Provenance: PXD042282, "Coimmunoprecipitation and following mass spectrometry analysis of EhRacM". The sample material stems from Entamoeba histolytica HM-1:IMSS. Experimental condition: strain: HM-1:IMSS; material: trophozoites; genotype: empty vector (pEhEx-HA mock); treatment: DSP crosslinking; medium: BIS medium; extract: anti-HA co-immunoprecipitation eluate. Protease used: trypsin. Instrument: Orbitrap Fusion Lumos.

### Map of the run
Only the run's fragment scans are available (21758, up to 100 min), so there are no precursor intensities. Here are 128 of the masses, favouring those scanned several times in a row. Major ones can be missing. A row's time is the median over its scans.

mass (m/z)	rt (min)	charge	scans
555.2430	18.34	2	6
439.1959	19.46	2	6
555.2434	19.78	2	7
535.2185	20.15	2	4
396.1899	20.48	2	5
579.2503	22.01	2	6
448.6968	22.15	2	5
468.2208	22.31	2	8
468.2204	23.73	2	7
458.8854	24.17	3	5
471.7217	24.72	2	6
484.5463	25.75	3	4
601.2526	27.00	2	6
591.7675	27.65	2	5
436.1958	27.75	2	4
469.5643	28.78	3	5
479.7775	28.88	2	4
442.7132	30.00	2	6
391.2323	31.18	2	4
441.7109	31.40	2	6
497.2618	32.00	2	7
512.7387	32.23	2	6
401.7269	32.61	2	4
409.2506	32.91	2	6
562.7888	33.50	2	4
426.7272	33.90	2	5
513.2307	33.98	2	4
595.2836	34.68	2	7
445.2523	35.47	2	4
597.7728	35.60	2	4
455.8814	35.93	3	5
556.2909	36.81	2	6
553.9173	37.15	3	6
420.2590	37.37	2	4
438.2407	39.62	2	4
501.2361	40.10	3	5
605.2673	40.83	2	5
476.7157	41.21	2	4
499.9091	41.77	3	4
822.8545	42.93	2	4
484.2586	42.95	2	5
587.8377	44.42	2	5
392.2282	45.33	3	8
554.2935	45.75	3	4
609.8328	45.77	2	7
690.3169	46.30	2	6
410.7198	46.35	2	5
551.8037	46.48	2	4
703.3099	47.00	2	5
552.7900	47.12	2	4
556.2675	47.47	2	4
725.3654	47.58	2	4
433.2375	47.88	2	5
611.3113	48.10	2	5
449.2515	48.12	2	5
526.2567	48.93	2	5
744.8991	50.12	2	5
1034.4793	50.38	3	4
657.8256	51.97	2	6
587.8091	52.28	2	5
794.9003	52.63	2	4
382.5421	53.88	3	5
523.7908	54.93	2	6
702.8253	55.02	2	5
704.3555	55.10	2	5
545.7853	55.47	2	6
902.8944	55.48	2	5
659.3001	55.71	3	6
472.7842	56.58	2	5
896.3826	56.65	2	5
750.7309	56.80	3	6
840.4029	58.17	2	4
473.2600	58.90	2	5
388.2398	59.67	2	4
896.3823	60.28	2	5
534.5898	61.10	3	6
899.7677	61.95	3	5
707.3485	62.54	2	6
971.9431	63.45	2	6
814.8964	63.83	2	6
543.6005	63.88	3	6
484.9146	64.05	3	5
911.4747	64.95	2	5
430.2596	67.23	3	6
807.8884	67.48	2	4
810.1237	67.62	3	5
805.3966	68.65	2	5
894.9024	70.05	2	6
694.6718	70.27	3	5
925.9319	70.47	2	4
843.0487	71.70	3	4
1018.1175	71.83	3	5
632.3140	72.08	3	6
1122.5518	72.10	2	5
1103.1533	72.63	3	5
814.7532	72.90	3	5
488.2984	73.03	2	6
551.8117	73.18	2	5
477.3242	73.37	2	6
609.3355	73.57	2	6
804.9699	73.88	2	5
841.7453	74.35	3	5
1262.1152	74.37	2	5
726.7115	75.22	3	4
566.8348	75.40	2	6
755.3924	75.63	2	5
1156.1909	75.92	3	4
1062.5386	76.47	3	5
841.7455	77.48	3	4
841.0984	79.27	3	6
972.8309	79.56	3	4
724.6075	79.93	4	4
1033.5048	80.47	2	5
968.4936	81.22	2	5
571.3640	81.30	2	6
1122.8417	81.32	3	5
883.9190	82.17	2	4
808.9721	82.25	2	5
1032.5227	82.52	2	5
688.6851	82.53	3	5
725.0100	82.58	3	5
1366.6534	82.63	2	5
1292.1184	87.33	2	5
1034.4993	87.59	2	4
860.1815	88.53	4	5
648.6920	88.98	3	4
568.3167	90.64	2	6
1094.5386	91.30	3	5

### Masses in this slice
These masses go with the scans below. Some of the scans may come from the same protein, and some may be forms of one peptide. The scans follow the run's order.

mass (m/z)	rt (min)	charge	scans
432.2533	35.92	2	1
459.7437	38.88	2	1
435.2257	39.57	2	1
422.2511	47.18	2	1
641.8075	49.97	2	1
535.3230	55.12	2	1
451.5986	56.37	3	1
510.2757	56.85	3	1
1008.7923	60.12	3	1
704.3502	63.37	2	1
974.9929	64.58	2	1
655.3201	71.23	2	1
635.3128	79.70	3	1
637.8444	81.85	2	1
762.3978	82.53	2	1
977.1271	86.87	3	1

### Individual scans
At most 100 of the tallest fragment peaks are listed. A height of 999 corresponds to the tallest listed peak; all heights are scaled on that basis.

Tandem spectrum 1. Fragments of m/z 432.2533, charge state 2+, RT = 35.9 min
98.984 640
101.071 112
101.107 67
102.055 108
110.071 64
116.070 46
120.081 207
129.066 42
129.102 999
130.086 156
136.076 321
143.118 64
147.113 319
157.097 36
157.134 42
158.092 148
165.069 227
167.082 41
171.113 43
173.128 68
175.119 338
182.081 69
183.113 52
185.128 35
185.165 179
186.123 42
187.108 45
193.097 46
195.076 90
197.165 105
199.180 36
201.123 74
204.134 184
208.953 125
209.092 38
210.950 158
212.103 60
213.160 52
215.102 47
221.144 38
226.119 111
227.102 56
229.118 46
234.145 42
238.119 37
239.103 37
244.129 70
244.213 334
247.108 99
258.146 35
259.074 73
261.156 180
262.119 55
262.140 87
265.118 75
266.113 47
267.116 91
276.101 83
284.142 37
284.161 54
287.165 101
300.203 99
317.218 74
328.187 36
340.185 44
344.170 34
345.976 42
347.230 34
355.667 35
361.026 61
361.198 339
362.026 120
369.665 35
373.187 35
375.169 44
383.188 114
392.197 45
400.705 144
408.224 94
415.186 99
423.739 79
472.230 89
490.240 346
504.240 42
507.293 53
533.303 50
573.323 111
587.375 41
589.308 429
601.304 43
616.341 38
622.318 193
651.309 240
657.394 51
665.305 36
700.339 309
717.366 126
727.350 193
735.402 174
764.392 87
Peptide call: KIDVFNK
Probability correct: 90%
Fragment ions: 101.107: a_1 | 120.081: immonium F | 129.102: y_1-H2O | 130.086: y_1-NH3 | 147.113: y_1 | 244.129: y_2-NH3 | 261.156: y_2 | 340.185: b_3-NH3 | 408.224: y_3 | 423.739: precursor-NH3 2+ | 507.293: y_4 | 622.318: y_5 | 735.402: y_6

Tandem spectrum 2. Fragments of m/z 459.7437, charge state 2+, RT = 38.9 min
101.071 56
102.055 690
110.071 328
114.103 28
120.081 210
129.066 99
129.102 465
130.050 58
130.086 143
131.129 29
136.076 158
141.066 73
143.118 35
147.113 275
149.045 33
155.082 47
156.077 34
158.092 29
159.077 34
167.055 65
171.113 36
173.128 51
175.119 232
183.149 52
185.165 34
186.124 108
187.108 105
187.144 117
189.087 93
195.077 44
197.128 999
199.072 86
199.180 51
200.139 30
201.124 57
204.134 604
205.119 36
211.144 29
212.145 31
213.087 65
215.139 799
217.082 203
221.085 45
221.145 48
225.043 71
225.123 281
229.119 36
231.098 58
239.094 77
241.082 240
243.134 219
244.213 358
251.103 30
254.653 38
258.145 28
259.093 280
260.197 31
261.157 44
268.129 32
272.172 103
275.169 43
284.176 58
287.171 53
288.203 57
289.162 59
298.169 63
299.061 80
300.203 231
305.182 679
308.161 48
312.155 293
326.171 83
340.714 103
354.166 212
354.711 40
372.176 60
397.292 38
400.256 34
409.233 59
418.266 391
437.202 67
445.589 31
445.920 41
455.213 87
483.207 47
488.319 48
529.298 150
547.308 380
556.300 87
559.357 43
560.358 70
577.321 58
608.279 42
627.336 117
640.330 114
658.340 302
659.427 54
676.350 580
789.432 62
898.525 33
Peptide call: ELEELTGK
Probability correct: 99%
Fragment ions: 102.055: a_1 | 129.102: y_1-H2O | 130.086: y_1-NH3 | 141.066: int. TG-H2O | 147.113: y_1 | 159.077: int. TG | 186.124: y_2-H2O | 187.108: y_2-NH3 | 201.124: y_4-NH3 2+ | 204.134: y_2 | 215.139: a_2 | 225.123: b_2-H2O | 231.098: int. EE-CO | 241.082: int. EE-H2O | 243.134: b_2 | 259.093: int. EE | 287.171: y_3-H2O | 305.182: y_3 | 354.166: b_3-H2O | 372.176: b_3 | 400.256: y_4-H2O | 418.266: y_4 | 483.207: b_4-H2O | 529.298: y_5-H2O | 547.308: y_5 | 658.340: y_6-H2O | 676.350: y_6 | 789.432: y_7

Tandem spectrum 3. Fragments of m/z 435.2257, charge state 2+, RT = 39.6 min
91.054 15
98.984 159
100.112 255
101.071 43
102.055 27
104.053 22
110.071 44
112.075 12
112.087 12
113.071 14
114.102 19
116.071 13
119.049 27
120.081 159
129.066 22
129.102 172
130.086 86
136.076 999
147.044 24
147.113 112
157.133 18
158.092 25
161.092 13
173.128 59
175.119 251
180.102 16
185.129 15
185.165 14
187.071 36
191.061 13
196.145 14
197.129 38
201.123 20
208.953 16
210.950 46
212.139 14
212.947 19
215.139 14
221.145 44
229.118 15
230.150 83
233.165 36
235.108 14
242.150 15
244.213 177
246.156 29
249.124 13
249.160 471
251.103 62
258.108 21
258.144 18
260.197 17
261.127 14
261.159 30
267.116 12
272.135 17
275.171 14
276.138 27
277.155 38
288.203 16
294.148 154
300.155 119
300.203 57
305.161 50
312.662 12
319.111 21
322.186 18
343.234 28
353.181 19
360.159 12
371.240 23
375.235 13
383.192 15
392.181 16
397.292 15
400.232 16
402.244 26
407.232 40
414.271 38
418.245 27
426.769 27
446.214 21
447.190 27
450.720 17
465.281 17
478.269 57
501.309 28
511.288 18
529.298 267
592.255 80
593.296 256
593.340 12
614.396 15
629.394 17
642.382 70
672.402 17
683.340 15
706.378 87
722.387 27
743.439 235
Peptide call: YIDALM(+15.99)K
Probability correct: 99%
Fragment ions: 104.053: immonium M | 129.102: y_1-H2O | 130.086: y_1-NH3 | 136.076: immonium Y | 147.113: y_1 | 230.150: y_2-CH4SO | 249.160: a_2 | 276.138: y_2-H2O | 277.155: b_2 | 294.148: y_2 | 300.155: int. IDA | 343.234: y_3-CH4SO | 392.181: b_3 | 407.232: y_3 | 414.271: y_4-CH4SO | 447.190: int. DALM(+15.99) | 478.269: y_4 | 529.298: y_5-CH4SO | 593.296: y_5 | 642.382: y_6-CH4SO | 706.378: y_6

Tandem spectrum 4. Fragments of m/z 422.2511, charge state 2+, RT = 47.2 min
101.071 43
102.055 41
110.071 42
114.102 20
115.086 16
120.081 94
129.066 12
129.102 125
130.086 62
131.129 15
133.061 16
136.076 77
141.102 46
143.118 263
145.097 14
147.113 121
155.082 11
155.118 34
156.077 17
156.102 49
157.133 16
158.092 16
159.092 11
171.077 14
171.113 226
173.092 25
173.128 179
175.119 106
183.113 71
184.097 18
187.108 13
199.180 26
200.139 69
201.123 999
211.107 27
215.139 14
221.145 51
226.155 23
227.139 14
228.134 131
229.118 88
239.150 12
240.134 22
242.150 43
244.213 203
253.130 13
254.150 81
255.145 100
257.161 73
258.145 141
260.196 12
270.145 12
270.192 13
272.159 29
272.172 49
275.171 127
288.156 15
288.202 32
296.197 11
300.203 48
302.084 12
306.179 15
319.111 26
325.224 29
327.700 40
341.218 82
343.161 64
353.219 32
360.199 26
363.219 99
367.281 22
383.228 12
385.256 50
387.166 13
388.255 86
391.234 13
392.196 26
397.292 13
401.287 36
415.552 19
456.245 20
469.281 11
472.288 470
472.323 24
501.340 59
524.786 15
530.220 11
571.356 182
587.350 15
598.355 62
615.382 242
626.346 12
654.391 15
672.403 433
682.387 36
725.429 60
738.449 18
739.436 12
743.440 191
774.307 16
Peptide call: DINLIQK
Probability correct: 90%
Other candidates: DLNIIQK 5%
Fragment ions, assuming the first: 101.071: immonium Q | 129.102: y_1-H2O | 130.086: y_1-NH3 | 147.113: y_1 | 201.123: a_2 | 211.107: b_2-H2O | 229.118: b_2 | 257.161: y_2-H2O | 258.145: y_2-NH3 | 275.171: y_2 | 341.218: int. INL | 343.161: b_3 | 388.255: y_3 | 456.245: b_4 | 469.281: int. NLIQ | 501.340: y_4 | 598.355: y_5-NH3 | 615.382: y_5

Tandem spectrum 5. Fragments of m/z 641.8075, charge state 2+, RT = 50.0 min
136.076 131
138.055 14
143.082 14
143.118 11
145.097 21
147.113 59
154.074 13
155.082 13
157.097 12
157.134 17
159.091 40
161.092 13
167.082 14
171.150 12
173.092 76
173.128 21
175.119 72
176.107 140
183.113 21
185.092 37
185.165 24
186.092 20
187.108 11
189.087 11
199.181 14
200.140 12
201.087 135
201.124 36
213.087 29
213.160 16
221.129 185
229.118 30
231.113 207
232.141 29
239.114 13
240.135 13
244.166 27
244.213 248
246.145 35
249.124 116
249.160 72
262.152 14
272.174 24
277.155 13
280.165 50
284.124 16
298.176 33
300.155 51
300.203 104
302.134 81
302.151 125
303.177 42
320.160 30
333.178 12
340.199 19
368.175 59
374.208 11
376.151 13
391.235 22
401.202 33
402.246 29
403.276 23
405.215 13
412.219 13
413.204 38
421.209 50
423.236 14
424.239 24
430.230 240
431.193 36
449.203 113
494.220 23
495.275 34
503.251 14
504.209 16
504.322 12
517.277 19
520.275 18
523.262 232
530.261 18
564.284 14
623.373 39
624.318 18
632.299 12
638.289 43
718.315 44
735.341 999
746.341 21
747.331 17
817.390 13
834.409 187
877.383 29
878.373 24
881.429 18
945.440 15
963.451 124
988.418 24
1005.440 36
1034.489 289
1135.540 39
Peptide call: FTAEVPDYQGR
Probability correct: 99%
Fragment ions: 136.076: immonium Y | 145.097: int. TA-CO | 155.082: int. TA-H2O | 173.092: int. TA | 175.119: y_1 | 185.092: int. PD-CO | 201.087: int. AE | 201.124: int. EV-CO | 213.087: int. PD | 221.129: a_2 | 229.118: int. EV | 231.113: b_2-H2O | 232.141: y_2 | 249.124: b_2 | 284.124: int. TAE-H2O | 300.155: int. AEV | 302.134: int. TAE | 302.151: b_3-H2O | 320.160: b_3 | 368.175: y_6 2+ | 376.151: int. PDY | 401.202: int. TAEV | 421.209: a_4 | 431.193: b_4-H2O | 449.203: b_4 | 504.209: int. PDYQ | 523.262: y_4 | 530.261: b_5-H2O | 638.289: y_5 | 718.315: y_6-NH3 | 735.341: y_6 | 817.390: y_7-NH3 | 834.409: y_7 | 945.440: y_8-H2O | 963.451: y_8 | 1034.489: y_9 | 1135.540: y_10

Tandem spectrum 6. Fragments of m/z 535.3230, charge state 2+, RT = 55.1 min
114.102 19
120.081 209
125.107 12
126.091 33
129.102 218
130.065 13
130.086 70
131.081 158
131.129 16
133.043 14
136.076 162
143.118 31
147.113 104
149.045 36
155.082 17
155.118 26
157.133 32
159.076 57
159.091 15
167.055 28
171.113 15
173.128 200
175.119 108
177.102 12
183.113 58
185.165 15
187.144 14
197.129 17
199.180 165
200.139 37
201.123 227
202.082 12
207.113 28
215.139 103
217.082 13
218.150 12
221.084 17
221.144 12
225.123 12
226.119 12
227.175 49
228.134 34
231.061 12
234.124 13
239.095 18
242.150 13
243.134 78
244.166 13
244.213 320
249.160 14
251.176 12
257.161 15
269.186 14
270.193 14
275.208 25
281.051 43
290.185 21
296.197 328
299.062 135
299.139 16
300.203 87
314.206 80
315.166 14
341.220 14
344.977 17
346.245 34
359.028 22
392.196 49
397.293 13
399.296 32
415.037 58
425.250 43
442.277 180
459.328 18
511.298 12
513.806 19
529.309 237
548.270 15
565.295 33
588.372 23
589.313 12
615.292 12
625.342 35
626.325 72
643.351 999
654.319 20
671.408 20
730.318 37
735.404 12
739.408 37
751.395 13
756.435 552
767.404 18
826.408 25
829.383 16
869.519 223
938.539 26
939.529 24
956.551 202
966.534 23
Peptide call: LSLINSPAVR
Probability correct: 99%
Fragment ions: 143.118: int. AV-CO | 171.113: int. AV | 173.128: a_2 | 175.119: y_1 | 183.113: b_2-H2O | 199.180: int. LI-CO | 200.139: int. IN-CO | 201.123: b_2 | 202.082: int. NS | 227.175: int. LI | 228.134: int. IN | 257.161: y_2-NH3 | 296.197: b_3-H2O | 314.206: b_3 | 315.166: int. INS | 341.220: int. LIN | 425.250: y_4-NH3 | 442.277: y_4 | 511.298: y_5-H2O | 529.309: y_5 | 625.342: y_6-H2O | 626.325: y_6-NH3 | 643.351: y_6 | 739.408: y_7-NH3 | 756.435: y_7 | 869.519: y_8 | 938.539: y_9-H2O | 939.529: y_9-NH3 | 956.551: y_9

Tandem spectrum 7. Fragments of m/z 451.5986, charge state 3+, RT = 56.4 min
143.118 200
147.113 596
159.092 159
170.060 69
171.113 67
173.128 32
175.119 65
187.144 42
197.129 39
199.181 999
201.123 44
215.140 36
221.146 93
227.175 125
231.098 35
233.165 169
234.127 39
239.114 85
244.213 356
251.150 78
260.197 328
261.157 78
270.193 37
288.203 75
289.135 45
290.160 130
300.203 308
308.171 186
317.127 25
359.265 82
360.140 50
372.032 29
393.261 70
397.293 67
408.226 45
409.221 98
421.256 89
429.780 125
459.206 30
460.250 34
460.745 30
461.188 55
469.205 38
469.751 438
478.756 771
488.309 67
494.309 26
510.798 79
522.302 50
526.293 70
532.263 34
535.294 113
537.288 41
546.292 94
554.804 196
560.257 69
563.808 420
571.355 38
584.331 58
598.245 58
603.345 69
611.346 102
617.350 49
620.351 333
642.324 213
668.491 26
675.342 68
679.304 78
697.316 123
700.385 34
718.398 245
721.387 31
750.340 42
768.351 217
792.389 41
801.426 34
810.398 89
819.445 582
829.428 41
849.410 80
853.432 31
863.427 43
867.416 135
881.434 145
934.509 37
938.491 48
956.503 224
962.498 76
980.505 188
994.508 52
Peptide call: LLGIHTTEEVLK
Probability correct: 99%
Fragment ions: 143.118: int. LG-CO | 147.113: y_1 | 171.113: int. LG | 199.181: a_2 | 227.175: b_2 | 231.098: int. TE | 239.114: int. HT | 251.150: int. IH | 260.197: y_2 | 308.171: int. GIH | 359.265: y_3 | 360.140: int. TEE | 409.221: int. GIHT | 421.256: int. LGIH | 459.206: int. TEEV | 461.188: int. TTEE | 469.205: int. HTTE | 469.751: y_8-H2O 2+ | 478.756: y_8 2+ | 488.309: y_4 | 526.293: y_9-H2O 2+ | 535.294: y_9 2+ | 554.804: y_10-H2O 2+ | 563.808: y_10 2+ | 611.346: y_11-H2O 2+ | 617.350: y_5 | 620.351: y_11 2+ | 700.385: y_6-H2O | 718.398: y_6 | 819.445: y_7 | 938.491: y_8-H2O | 956.503: y_8

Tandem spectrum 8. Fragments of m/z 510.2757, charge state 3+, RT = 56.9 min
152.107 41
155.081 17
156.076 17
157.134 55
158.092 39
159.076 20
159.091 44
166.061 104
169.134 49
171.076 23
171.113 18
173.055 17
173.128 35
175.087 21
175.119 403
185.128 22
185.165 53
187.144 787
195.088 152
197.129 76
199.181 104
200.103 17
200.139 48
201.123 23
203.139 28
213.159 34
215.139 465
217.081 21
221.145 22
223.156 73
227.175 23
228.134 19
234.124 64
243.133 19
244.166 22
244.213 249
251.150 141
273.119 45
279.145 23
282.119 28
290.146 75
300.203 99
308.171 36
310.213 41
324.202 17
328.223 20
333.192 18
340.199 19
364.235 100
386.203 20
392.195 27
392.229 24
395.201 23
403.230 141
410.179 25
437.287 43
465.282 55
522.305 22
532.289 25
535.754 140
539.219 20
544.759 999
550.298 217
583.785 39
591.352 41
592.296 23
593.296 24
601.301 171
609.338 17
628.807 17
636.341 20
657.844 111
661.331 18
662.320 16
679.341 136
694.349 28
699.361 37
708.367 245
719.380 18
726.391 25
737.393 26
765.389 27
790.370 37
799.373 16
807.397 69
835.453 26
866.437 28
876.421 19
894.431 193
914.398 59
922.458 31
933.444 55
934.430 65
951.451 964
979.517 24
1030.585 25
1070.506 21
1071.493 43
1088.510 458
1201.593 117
Peptide call: ITIIHGSQEFLDR
Probability correct: 99%
Fragment ions: 158.092: y_1-NH3 | 175.119: y_1 | 187.144: a_2 | 195.088: int. HG | 197.129: b_2-H2O | 199.181: int. II-CO | 215.139: b_2 | 223.156: int. IH-CO | 227.175: int. II | 251.150: int. IH | 273.119: y_2-NH3 | 282.119: int. HGS | 290.146: y_2 | 308.171: int. IHG | 310.213: b_3-H2O | 328.223: b_3 | 364.235: int. IIH | 386.203: y_3-NH3 | 395.201: y_6-H2O 2+ | 403.230: y_3 | 410.179: int. HGSQ | 465.282: int. TIIH | 532.289: y_4-H2O | 535.754: y_9-H2O 2+ | 544.759: y_9 2+ | 550.298: y_4 | 592.296: y_10-H2O 2+ | 601.301: y_10 2+ | 657.844: y_11 2+ | 661.331: y_5-H2O | 662.320: y_5-NH3 | 679.341: y_5 | 699.361: y_12-H2O 2+ | 708.367: y_12 2+ | 790.370: y_6-NH3 | 807.397: y_6 | 876.421: y_7-H2O | 894.431: y_7 | 933.444: y_8-H2O | 934.430: y_8-NH3 | 951.451: y_8 | 979.517: b_9 | 1070.506: y_9-H2O | 1071.493: y_9-NH3 | 1088.510: y_9 | 1201.593: y_10

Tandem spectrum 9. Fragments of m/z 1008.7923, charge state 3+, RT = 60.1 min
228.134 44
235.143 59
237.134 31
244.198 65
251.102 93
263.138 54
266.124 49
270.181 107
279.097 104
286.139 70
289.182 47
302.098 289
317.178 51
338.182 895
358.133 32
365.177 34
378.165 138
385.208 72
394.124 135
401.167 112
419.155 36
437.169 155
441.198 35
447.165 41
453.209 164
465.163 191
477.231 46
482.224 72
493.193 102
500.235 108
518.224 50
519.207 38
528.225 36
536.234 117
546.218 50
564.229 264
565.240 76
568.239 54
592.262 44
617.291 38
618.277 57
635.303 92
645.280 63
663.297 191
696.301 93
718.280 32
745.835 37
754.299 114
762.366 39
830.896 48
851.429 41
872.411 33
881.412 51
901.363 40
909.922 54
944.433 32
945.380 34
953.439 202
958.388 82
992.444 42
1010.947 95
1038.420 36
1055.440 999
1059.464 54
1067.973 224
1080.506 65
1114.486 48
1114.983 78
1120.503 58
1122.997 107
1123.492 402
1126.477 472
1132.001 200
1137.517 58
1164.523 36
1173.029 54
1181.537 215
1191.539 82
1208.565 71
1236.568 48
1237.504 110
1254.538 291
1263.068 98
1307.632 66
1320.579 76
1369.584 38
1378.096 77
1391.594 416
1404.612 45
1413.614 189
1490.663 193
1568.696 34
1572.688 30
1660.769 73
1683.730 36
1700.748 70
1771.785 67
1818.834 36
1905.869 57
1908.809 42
Peptide call: VVADDYVQNDSGTGIVHQAPGFGEDDYR
Probability correct: 99%
Fragment ions: 228.134: int. VQ | 235.143: int. YV-CO | 237.134: int. VH | 251.102: int. DY-CO | 263.138: int. YV | 266.124: int. HQ | 270.181: b_3 | 279.097: int. DY | 286.139: int. VAD | 302.098: int. ADD | 338.182: y_2 | 358.133: int. QND | 378.165: int. DYV | 385.208: b_4 | 394.124: int. DDY | 401.167: int. VADD | 453.209: y_3 | 465.163: int. ADDY | 482.224: b_5-H2O | 493.193: int. DDYV | 500.235: b_5 | 528.225: y_9 2+ | 568.239: y_4 | 635.303: a_6 | 663.297: b_6 | 696.301: y_12 2+ | 745.835: y_13 2+ | 754.299: y_6 | 762.366: b_7 | 872.411: b_8-H2O | 881.412: y_16 2+ | 901.363: y_7 | 909.922: y_17 2+ | 944.433: y_18-H2O 2+ | 953.439: y_18 2+ | 958.388: y_8 | 1010.947: y_19 2+ | 1038.420: y_9-NH3 | 1055.440: y_9 | 1059.464: y_20-NH3 2+ | 1067.973: y_20 2+ | 1122.997: y_21-H2O 2+ | 1123.492: y_21-NH3 2+ | 1126.477: y_10 | 1132.001: y_21 2+ | 1173.029: y_22-NH3 2+ | 1181.537: y_22 2+ | 1237.504: y_11-NH3 | 1254.538: y_11 | 1263.068: y_23 2+ | 1320.579: y_24 2+ | 1369.584: y_25-NH3 2+ | 1378.096: y_25 2+ | 1391.594: y_12 | 1413.614: y_26 2+ | 1490.663: y_13 | 1660.769: y_15 | 1818.834: y_17 | 1905.869: y_18

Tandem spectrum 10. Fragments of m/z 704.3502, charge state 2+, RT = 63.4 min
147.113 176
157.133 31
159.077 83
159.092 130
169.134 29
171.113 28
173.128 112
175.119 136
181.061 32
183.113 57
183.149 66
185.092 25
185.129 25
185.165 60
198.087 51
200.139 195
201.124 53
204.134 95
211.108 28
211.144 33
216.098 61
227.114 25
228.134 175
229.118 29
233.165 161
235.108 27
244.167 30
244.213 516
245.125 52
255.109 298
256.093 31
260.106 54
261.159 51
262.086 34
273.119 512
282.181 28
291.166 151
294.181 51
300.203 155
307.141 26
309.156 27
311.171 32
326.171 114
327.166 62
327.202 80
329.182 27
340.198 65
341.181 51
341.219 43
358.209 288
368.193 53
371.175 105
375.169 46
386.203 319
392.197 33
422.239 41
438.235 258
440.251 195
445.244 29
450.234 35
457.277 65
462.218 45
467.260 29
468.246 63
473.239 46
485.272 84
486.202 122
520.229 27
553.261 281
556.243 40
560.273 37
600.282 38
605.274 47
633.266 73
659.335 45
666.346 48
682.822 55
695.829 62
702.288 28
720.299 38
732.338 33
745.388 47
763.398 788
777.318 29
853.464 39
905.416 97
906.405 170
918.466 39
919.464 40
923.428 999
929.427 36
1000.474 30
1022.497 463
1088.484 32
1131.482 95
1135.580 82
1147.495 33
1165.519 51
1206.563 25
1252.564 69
Peptide call: GTNLVC(+57.02)PIDFSGK
Probability correct: 99%
Fragment ions: 147.113: y_1 | 159.077: b_2 | 183.149: int. PI-CO | 198.087: int. TN-H2O | 200.139: int. NL-CO | 201.124: int. ID-CO | 204.134: y_2 | 211.144: int. PI | 216.098: int. TN | 228.134: int. NL | 229.118: int. ID | 235.108: int. FS | 245.125: a_3 | 255.109: b_3-H2O | 256.093: b_3-NH3 | 260.106: int. VC(+57.02) | 273.119: b_3 | 291.166: y_3 | 311.171: int. TNL-H2O | 326.171: int. PID | 327.202: int. NLV | 329.182: int. TNL | 358.209: a_4 | 368.193: b_4-H2O | 371.175: int. C(+57.02)PI | 386.203: b_4 | 438.235: y_4 | 457.277: a_5 | 462.218: y_8 2+ | 467.260: b_5-H2O | 468.246: b_5-NH3 | 473.239: int. PIDF | 485.272: b_5 | 486.202: int. C(+57.02)PID | 553.261: y_5 | 560.273: int. PIDFS | 666.346: y_6 | 745.388: y_7-H2O | 763.398: y_7 | 905.416: y_8-H2O | 906.405: y_8-NH3 | 923.428: y_8 | 1022.497: y_9 | 1135.580: y_10

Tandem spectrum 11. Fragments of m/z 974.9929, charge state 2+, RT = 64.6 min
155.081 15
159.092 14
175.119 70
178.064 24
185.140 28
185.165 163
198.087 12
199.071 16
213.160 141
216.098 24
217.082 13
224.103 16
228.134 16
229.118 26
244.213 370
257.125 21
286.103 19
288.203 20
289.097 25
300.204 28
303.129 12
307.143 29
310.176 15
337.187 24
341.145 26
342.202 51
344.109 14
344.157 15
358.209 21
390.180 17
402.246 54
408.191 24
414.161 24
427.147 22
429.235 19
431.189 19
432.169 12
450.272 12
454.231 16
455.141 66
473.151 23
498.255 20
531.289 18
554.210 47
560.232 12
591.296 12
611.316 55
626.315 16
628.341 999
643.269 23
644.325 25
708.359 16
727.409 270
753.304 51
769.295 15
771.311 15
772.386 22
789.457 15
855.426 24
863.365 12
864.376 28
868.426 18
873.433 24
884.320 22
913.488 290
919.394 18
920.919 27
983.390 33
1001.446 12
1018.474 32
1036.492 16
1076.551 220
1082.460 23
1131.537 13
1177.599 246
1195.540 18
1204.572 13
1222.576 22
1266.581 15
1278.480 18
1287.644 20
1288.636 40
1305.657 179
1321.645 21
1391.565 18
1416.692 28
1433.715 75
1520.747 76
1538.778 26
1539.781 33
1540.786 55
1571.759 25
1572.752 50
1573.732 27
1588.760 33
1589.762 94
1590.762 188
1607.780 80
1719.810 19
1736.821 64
Peptide call: LVESSQQTYWVPENIR
Probability correct: 99%
Fragment ions: 159.092: immonium W | 175.119: y_1 | 185.165: a_2 | 198.087: int. SQ-H2O | 199.071: int. ES-H2O | 213.160: b_2 | 216.098: int. SQ | 217.082: int. ES | 228.134: int. NI | 229.118: int. VE | 257.125: int. QQ | 288.203: y_2 | 303.129: int. SSQ | 341.145: int. PEN | 342.202: b_3 | 344.157: int. SQQ | 402.246: y_3 | 429.235: b_4 | 431.189: int. SSQQ | 454.231: int. PENI | 498.255: b_5-H2O | 531.289: y_4 | 611.316: y_5-NH3 | 626.315: b_6-H2O | 628.341: y_5 | 644.325: b_6 | 708.359: y_11-H2O 2+ | 727.409: y_6 | 772.386: b_7 | 855.426: b_8-H2O | 873.433: b_8 | 913.488: y_7 | 1036.492: b_9 | 1076.551: y_8 | 1177.599: y_9 | 1204.572: b_10-H2O | 1222.576: b_10 | 1287.644: y_10-H2O | 1288.636: y_10-NH3 | 1305.657: y_10 | 1321.645: b_11 | 1416.692: y_11-NH3 | 1433.715: y_11 | 1520.747: y_12 | 1589.762: y_13-H2O | 1590.762: y_13-NH3 | 1607.780: y_13 | 1719.810: y_14-NH3 | 1736.821: y_14

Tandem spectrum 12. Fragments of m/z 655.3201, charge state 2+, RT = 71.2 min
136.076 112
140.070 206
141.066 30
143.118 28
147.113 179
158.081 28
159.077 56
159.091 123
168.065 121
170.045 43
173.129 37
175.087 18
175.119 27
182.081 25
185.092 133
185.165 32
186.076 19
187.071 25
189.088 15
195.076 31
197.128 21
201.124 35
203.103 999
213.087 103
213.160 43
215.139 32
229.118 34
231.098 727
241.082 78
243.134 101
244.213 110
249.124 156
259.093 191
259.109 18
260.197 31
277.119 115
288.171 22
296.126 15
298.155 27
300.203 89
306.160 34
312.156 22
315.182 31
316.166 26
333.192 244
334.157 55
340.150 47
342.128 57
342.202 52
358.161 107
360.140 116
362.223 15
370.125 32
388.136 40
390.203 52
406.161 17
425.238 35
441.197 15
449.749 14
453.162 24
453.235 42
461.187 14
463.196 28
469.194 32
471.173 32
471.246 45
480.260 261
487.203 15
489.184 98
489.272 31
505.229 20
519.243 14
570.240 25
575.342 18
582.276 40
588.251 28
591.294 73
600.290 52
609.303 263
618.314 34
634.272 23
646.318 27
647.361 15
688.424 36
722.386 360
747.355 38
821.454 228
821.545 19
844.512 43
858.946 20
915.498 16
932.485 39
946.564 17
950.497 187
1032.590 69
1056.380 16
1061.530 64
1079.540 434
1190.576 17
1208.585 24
Peptide call: TEEEVIEFWK
Probability correct: 99%
Fragment ions: 147.113: y_1 | 159.091: immonium W | 185.165: int. VI-CO | 201.124: int. EV-CO | 203.103: a_2 | 213.087: b_2-H2O | 213.160: int. VI | 215.139: int. IE-CO | 229.118: int. EV | 231.098: b_2 | 241.082: int. EE-H2O | 243.134: int. IE | 259.093: int. EE | 306.160: int. FW-CO | 315.182: y_2-H2O | 316.166: y_2-NH3 | 333.192: y_2 | 334.157: int. FW | 340.150: int. EEV-H2O | 342.128: b_3-H2O | 342.202: int. EVI | 358.161: int. EEV | 360.140: b_3 | 370.125: int. EEE-H2O | 388.136: int. EEE | 390.203: int. IEF | 461.187: a_4 | 463.196: int. EFW | 471.173: b_4-H2O | 471.246: int. EEVI | 480.260: y_3 | 487.203: int. EEEV | 489.184: b_4 | 489.272: int. VIEF | 570.240: b_5-H2O | 588.251: b_5 | 591.294: y_4-H2O | 609.303: y_4 | 646.318: precursor-H2O 2+ | 722.386: y_5 | 821.454: y_6 | 932.485: y_7-H2O | 950.497: y_7 | 1061.530: y_8-H2O | 1079.540: y_8 | 1190.576: y_9-H2O | 1208.585: y_9
Probably mixed in: FESTGVLDSIIK [z=2] - 260.197: y_2 | 277.119: b_2 | 575.342: y_5 | 688.424: y_6 | 844.512: y_8 | 1032.590: y_10

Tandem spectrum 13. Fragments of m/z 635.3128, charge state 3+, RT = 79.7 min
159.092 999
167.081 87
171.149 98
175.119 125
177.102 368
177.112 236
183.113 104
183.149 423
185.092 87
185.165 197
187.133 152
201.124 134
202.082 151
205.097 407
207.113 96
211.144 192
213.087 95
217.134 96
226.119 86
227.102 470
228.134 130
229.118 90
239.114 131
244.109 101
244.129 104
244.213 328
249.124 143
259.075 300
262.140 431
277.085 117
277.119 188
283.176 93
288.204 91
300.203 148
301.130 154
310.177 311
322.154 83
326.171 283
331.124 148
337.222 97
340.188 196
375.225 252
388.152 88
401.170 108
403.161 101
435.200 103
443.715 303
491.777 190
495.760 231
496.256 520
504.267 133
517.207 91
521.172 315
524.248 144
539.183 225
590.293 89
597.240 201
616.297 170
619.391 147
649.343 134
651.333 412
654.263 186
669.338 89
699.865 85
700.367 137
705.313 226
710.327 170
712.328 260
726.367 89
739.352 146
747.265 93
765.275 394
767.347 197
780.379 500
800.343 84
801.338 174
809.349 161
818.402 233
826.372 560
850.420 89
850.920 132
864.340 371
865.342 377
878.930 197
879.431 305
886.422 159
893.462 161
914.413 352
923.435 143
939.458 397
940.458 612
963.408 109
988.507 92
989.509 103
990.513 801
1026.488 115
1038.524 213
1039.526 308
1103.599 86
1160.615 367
Peptide call: FGWDTHGLPIEFEIDK
Probability correct: 99%
Fragment ions: 159.092: immonium W | 177.102: a_2 | 205.097: b_2 | 244.129: y_2-H2O | 262.140: y_2 | 326.171: y_5 2+ | 340.188: int. PIE | 375.225: y_3 | 401.170: b_7 2+ | 403.161: int. WDT | 495.760: y_8 2+ | 504.267: y_4 | 616.297: int. PIEFE | 649.343: y_11 2+ | 651.333: y_5 | 699.865: y_12 2+ | 700.367: y_12 2+ isotope | 780.379: y_6 | 801.338: b_7 | 850.420: y_14 2+ | 850.920: y_14 2+ isotope | 878.930: y_15 2+ | 879.431: y_15 2+ isotope | 886.422: a_8 | 893.462: y_7 | 914.413: b_8 | 990.513: y_8 | 1103.599: y_9 | 1160.615: y_10

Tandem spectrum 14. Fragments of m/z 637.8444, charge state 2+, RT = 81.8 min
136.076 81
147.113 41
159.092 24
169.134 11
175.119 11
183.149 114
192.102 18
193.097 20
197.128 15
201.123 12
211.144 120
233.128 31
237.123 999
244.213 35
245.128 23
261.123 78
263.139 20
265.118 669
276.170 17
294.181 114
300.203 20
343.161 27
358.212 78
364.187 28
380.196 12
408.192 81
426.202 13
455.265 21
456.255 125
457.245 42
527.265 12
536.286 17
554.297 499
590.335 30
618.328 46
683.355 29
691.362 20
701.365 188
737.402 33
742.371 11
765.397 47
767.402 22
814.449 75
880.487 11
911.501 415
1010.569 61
Peptide call: TYVPLFPYFK
Probability correct: 99%
Fragment ions: 136.076: immonium Y | 147.113: y_1 | 169.134: int. VP-CO | 183.149: int. PL-CO | 197.128: int. VP | 211.144: int. PL | 233.128: int. PY-CO | 237.123: a_2 | 245.128: int. FP | 261.123: int. PY | 263.139: int. YV | 265.118: b_2 | 276.170: y_2-H2O | 294.181: y_2 | 358.212: int. PLF | 364.187: b_3 | 408.192: int. FPY | 455.265: int. PLFP | 456.255: y_7 2+ | 457.245: y_3 | 536.286: y_4-H2O | 554.297: y_4 | 618.328: int. PLFPY | 701.365: y_5 | 765.397: int. PLFPYF | 814.449: y_6 | 911.501: y_7 | 1010.569: y_8

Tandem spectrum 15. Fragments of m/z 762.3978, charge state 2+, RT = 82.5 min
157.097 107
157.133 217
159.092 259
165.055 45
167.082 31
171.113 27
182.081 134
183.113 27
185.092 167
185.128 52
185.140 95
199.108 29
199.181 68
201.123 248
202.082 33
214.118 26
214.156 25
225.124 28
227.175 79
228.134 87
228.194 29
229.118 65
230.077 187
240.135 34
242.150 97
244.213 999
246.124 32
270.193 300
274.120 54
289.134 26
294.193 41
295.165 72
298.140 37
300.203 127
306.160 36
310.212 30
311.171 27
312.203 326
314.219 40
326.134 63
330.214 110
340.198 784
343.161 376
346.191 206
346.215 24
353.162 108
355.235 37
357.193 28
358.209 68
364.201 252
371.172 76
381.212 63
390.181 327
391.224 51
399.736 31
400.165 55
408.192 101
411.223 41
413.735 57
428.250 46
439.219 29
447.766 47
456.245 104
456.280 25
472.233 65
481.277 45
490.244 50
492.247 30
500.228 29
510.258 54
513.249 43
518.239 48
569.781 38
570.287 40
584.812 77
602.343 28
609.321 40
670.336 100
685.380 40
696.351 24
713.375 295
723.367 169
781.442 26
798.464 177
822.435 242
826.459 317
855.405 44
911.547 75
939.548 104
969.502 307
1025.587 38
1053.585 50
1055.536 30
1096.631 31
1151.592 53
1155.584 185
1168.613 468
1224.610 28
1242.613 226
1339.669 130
Peptide call: AIPSWFVNVESFK
Probability correct: 99%
Fragment ions: 157.133: a_2 | 159.092: immonium W | 185.128: b_2 | 381.212: y_3 | 492.247: y_4-H2O | 510.258: y_4 | 569.781: y_9-NH3 2+ | 570.287: y_9-NH3 2+ isotope | 609.321: y_5 | 670.336: y_11 2+ | 723.367: y_6 | 822.435: y_7 | 969.502: y_8 | 1155.584: y_9 | 1224.610: y_10-H2O | 1242.613: y_10 | 1339.669: y_11

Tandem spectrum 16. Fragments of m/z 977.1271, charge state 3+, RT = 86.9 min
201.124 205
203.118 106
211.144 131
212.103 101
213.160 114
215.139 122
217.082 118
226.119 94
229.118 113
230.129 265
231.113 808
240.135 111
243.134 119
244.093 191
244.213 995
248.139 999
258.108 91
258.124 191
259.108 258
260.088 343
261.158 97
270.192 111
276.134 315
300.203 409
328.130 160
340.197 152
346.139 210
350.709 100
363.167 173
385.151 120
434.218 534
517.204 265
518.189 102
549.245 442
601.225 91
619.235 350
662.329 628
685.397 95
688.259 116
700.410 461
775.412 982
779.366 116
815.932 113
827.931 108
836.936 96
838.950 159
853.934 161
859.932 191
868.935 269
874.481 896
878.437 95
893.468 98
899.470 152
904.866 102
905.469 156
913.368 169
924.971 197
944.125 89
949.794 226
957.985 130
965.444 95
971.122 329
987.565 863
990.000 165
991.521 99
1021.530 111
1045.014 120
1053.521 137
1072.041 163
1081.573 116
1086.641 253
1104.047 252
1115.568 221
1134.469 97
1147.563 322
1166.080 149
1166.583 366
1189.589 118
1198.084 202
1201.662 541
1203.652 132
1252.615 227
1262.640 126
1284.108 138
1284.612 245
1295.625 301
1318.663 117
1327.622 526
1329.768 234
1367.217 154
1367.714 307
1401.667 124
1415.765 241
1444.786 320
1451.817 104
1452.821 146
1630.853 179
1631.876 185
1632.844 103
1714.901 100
Peptide call: QFSGDTSTQEAM(+15.99)WDKDVLVLLDC(+57.02)VR
Probability correct: 99%
Fragment ions: 201.124: int. LD-CO | 213.160: int. VL | 217.082: int. DT | 229.118: int. LD | 248.139: a_2 | 258.108: int. QE | 258.124: b_2-H2O | 259.108: b_2-NH3 | 260.088: int. SGD | 276.134: b_2 | 346.139: b_3-NH3 | 363.167: b_3 | 434.218: y_3 | 517.204: b_5-H2O | 518.189: b_5-NH3 | 549.245: y_4 | 619.235: b_6-NH3 | 662.329: y_5 | 775.412: y_6 | 815.932: y_13 2+ | 874.481: y_7 | 913.368: b_16-H2O 2+ | 924.971: y_15 2+ | 971.122: precursor-H2O 3+ | 987.565: y_8 | 1045.014: y_17-NH3 2+ | 1053.521: y_17 2+ | 1072.041: y_18-CH4SO 2+ | 1086.641: y_9 | 1104.047: y_18 2+ | 1115.568: y_19-CH4SO 2+ | 1134.469: b_11-H2O | 1147.563: y_19 2+ | 1166.080: y_20-CH4SO 2+ | 1166.583: y_20-CH4SO 2+ isotope | 1198.084: y_20 2+ | 1201.662: y_10 | 1284.108: y_22 2+ | 1284.612: y_22 2+ isotope | 1295.625: y_23-CH4SO 2+ | 1327.622: y_23 2+ | 1444.786: y_12 | 1630.853: y_13

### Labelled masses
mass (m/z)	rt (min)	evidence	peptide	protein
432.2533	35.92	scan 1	KIDVFNK	isoleucine--tRNA ligase (C4LY19)
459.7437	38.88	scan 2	ELEELTGK	isoleucine--tRNA ligase (C4LY19)
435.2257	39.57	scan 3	YIDALM(+15.99)K	isoleucine--tRNA ligase (C4LY19)
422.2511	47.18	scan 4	DINLIQK	isoleucine--tRNA ligase (C4LY19)
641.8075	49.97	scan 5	FTAEVPDYQGR	isoleucine--tRNA ligase (C4LY19)
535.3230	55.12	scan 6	LSLINSPAVR	isoleucine--tRNA ligase (C4LY19)
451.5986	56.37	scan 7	LLGIHTTEEVLK	isoleucine--tRNA ligase (C4LY19)
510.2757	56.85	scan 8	ITIIHGSQEFLDR	isoleucine--tRNA ligase (C4LY19)
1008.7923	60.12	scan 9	VVADDYVQNDSGTGIVHQAPGFGEDDYR	isoleucine--tRNA ligase (C4LY19)
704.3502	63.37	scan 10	GTNLVC(+57.02)PIDFSGK	isoleucine--tRNA ligase (C4LY19)
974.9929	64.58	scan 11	LVESSQQTYWVPENIR	isoleucine--tRNA ligase (C4LY19)
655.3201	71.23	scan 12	TEEEVIEFWK	isoleucine--tRNA ligase (C4LY19)
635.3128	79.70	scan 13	FGWDTHGLPIEFEIDK	isoleucine--tRNA ligase (C4LY19)
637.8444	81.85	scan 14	TYVPLFPYFK	isoleucine--tRNA ligase (C4LY19)
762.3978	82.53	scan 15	AIPSWFVNVESFK	isoleucine--tRNA ligase (C4LY19)
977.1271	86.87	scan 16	QFSGDTSTQEAM(+15.99)WDKDVLVLLDC(+57.02)VR	isoleucine--tRNA ligase (C4LY19)

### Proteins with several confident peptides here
- Scans 1, 2, 3, 4, 5, 6, 7, 8, 9, 10, 11, 12, 13, 14, 15 and 16: 16 peptides of isoleucine--tRNA ligase (EHI_177660, C4LY19). These scans cover residues 14-30, 83-110, 289-298, 306-333, 344-367, 410-422, 425-440, 485-492, 622-631, 838-850, 899-905 and 937-968 of its 1056 residues.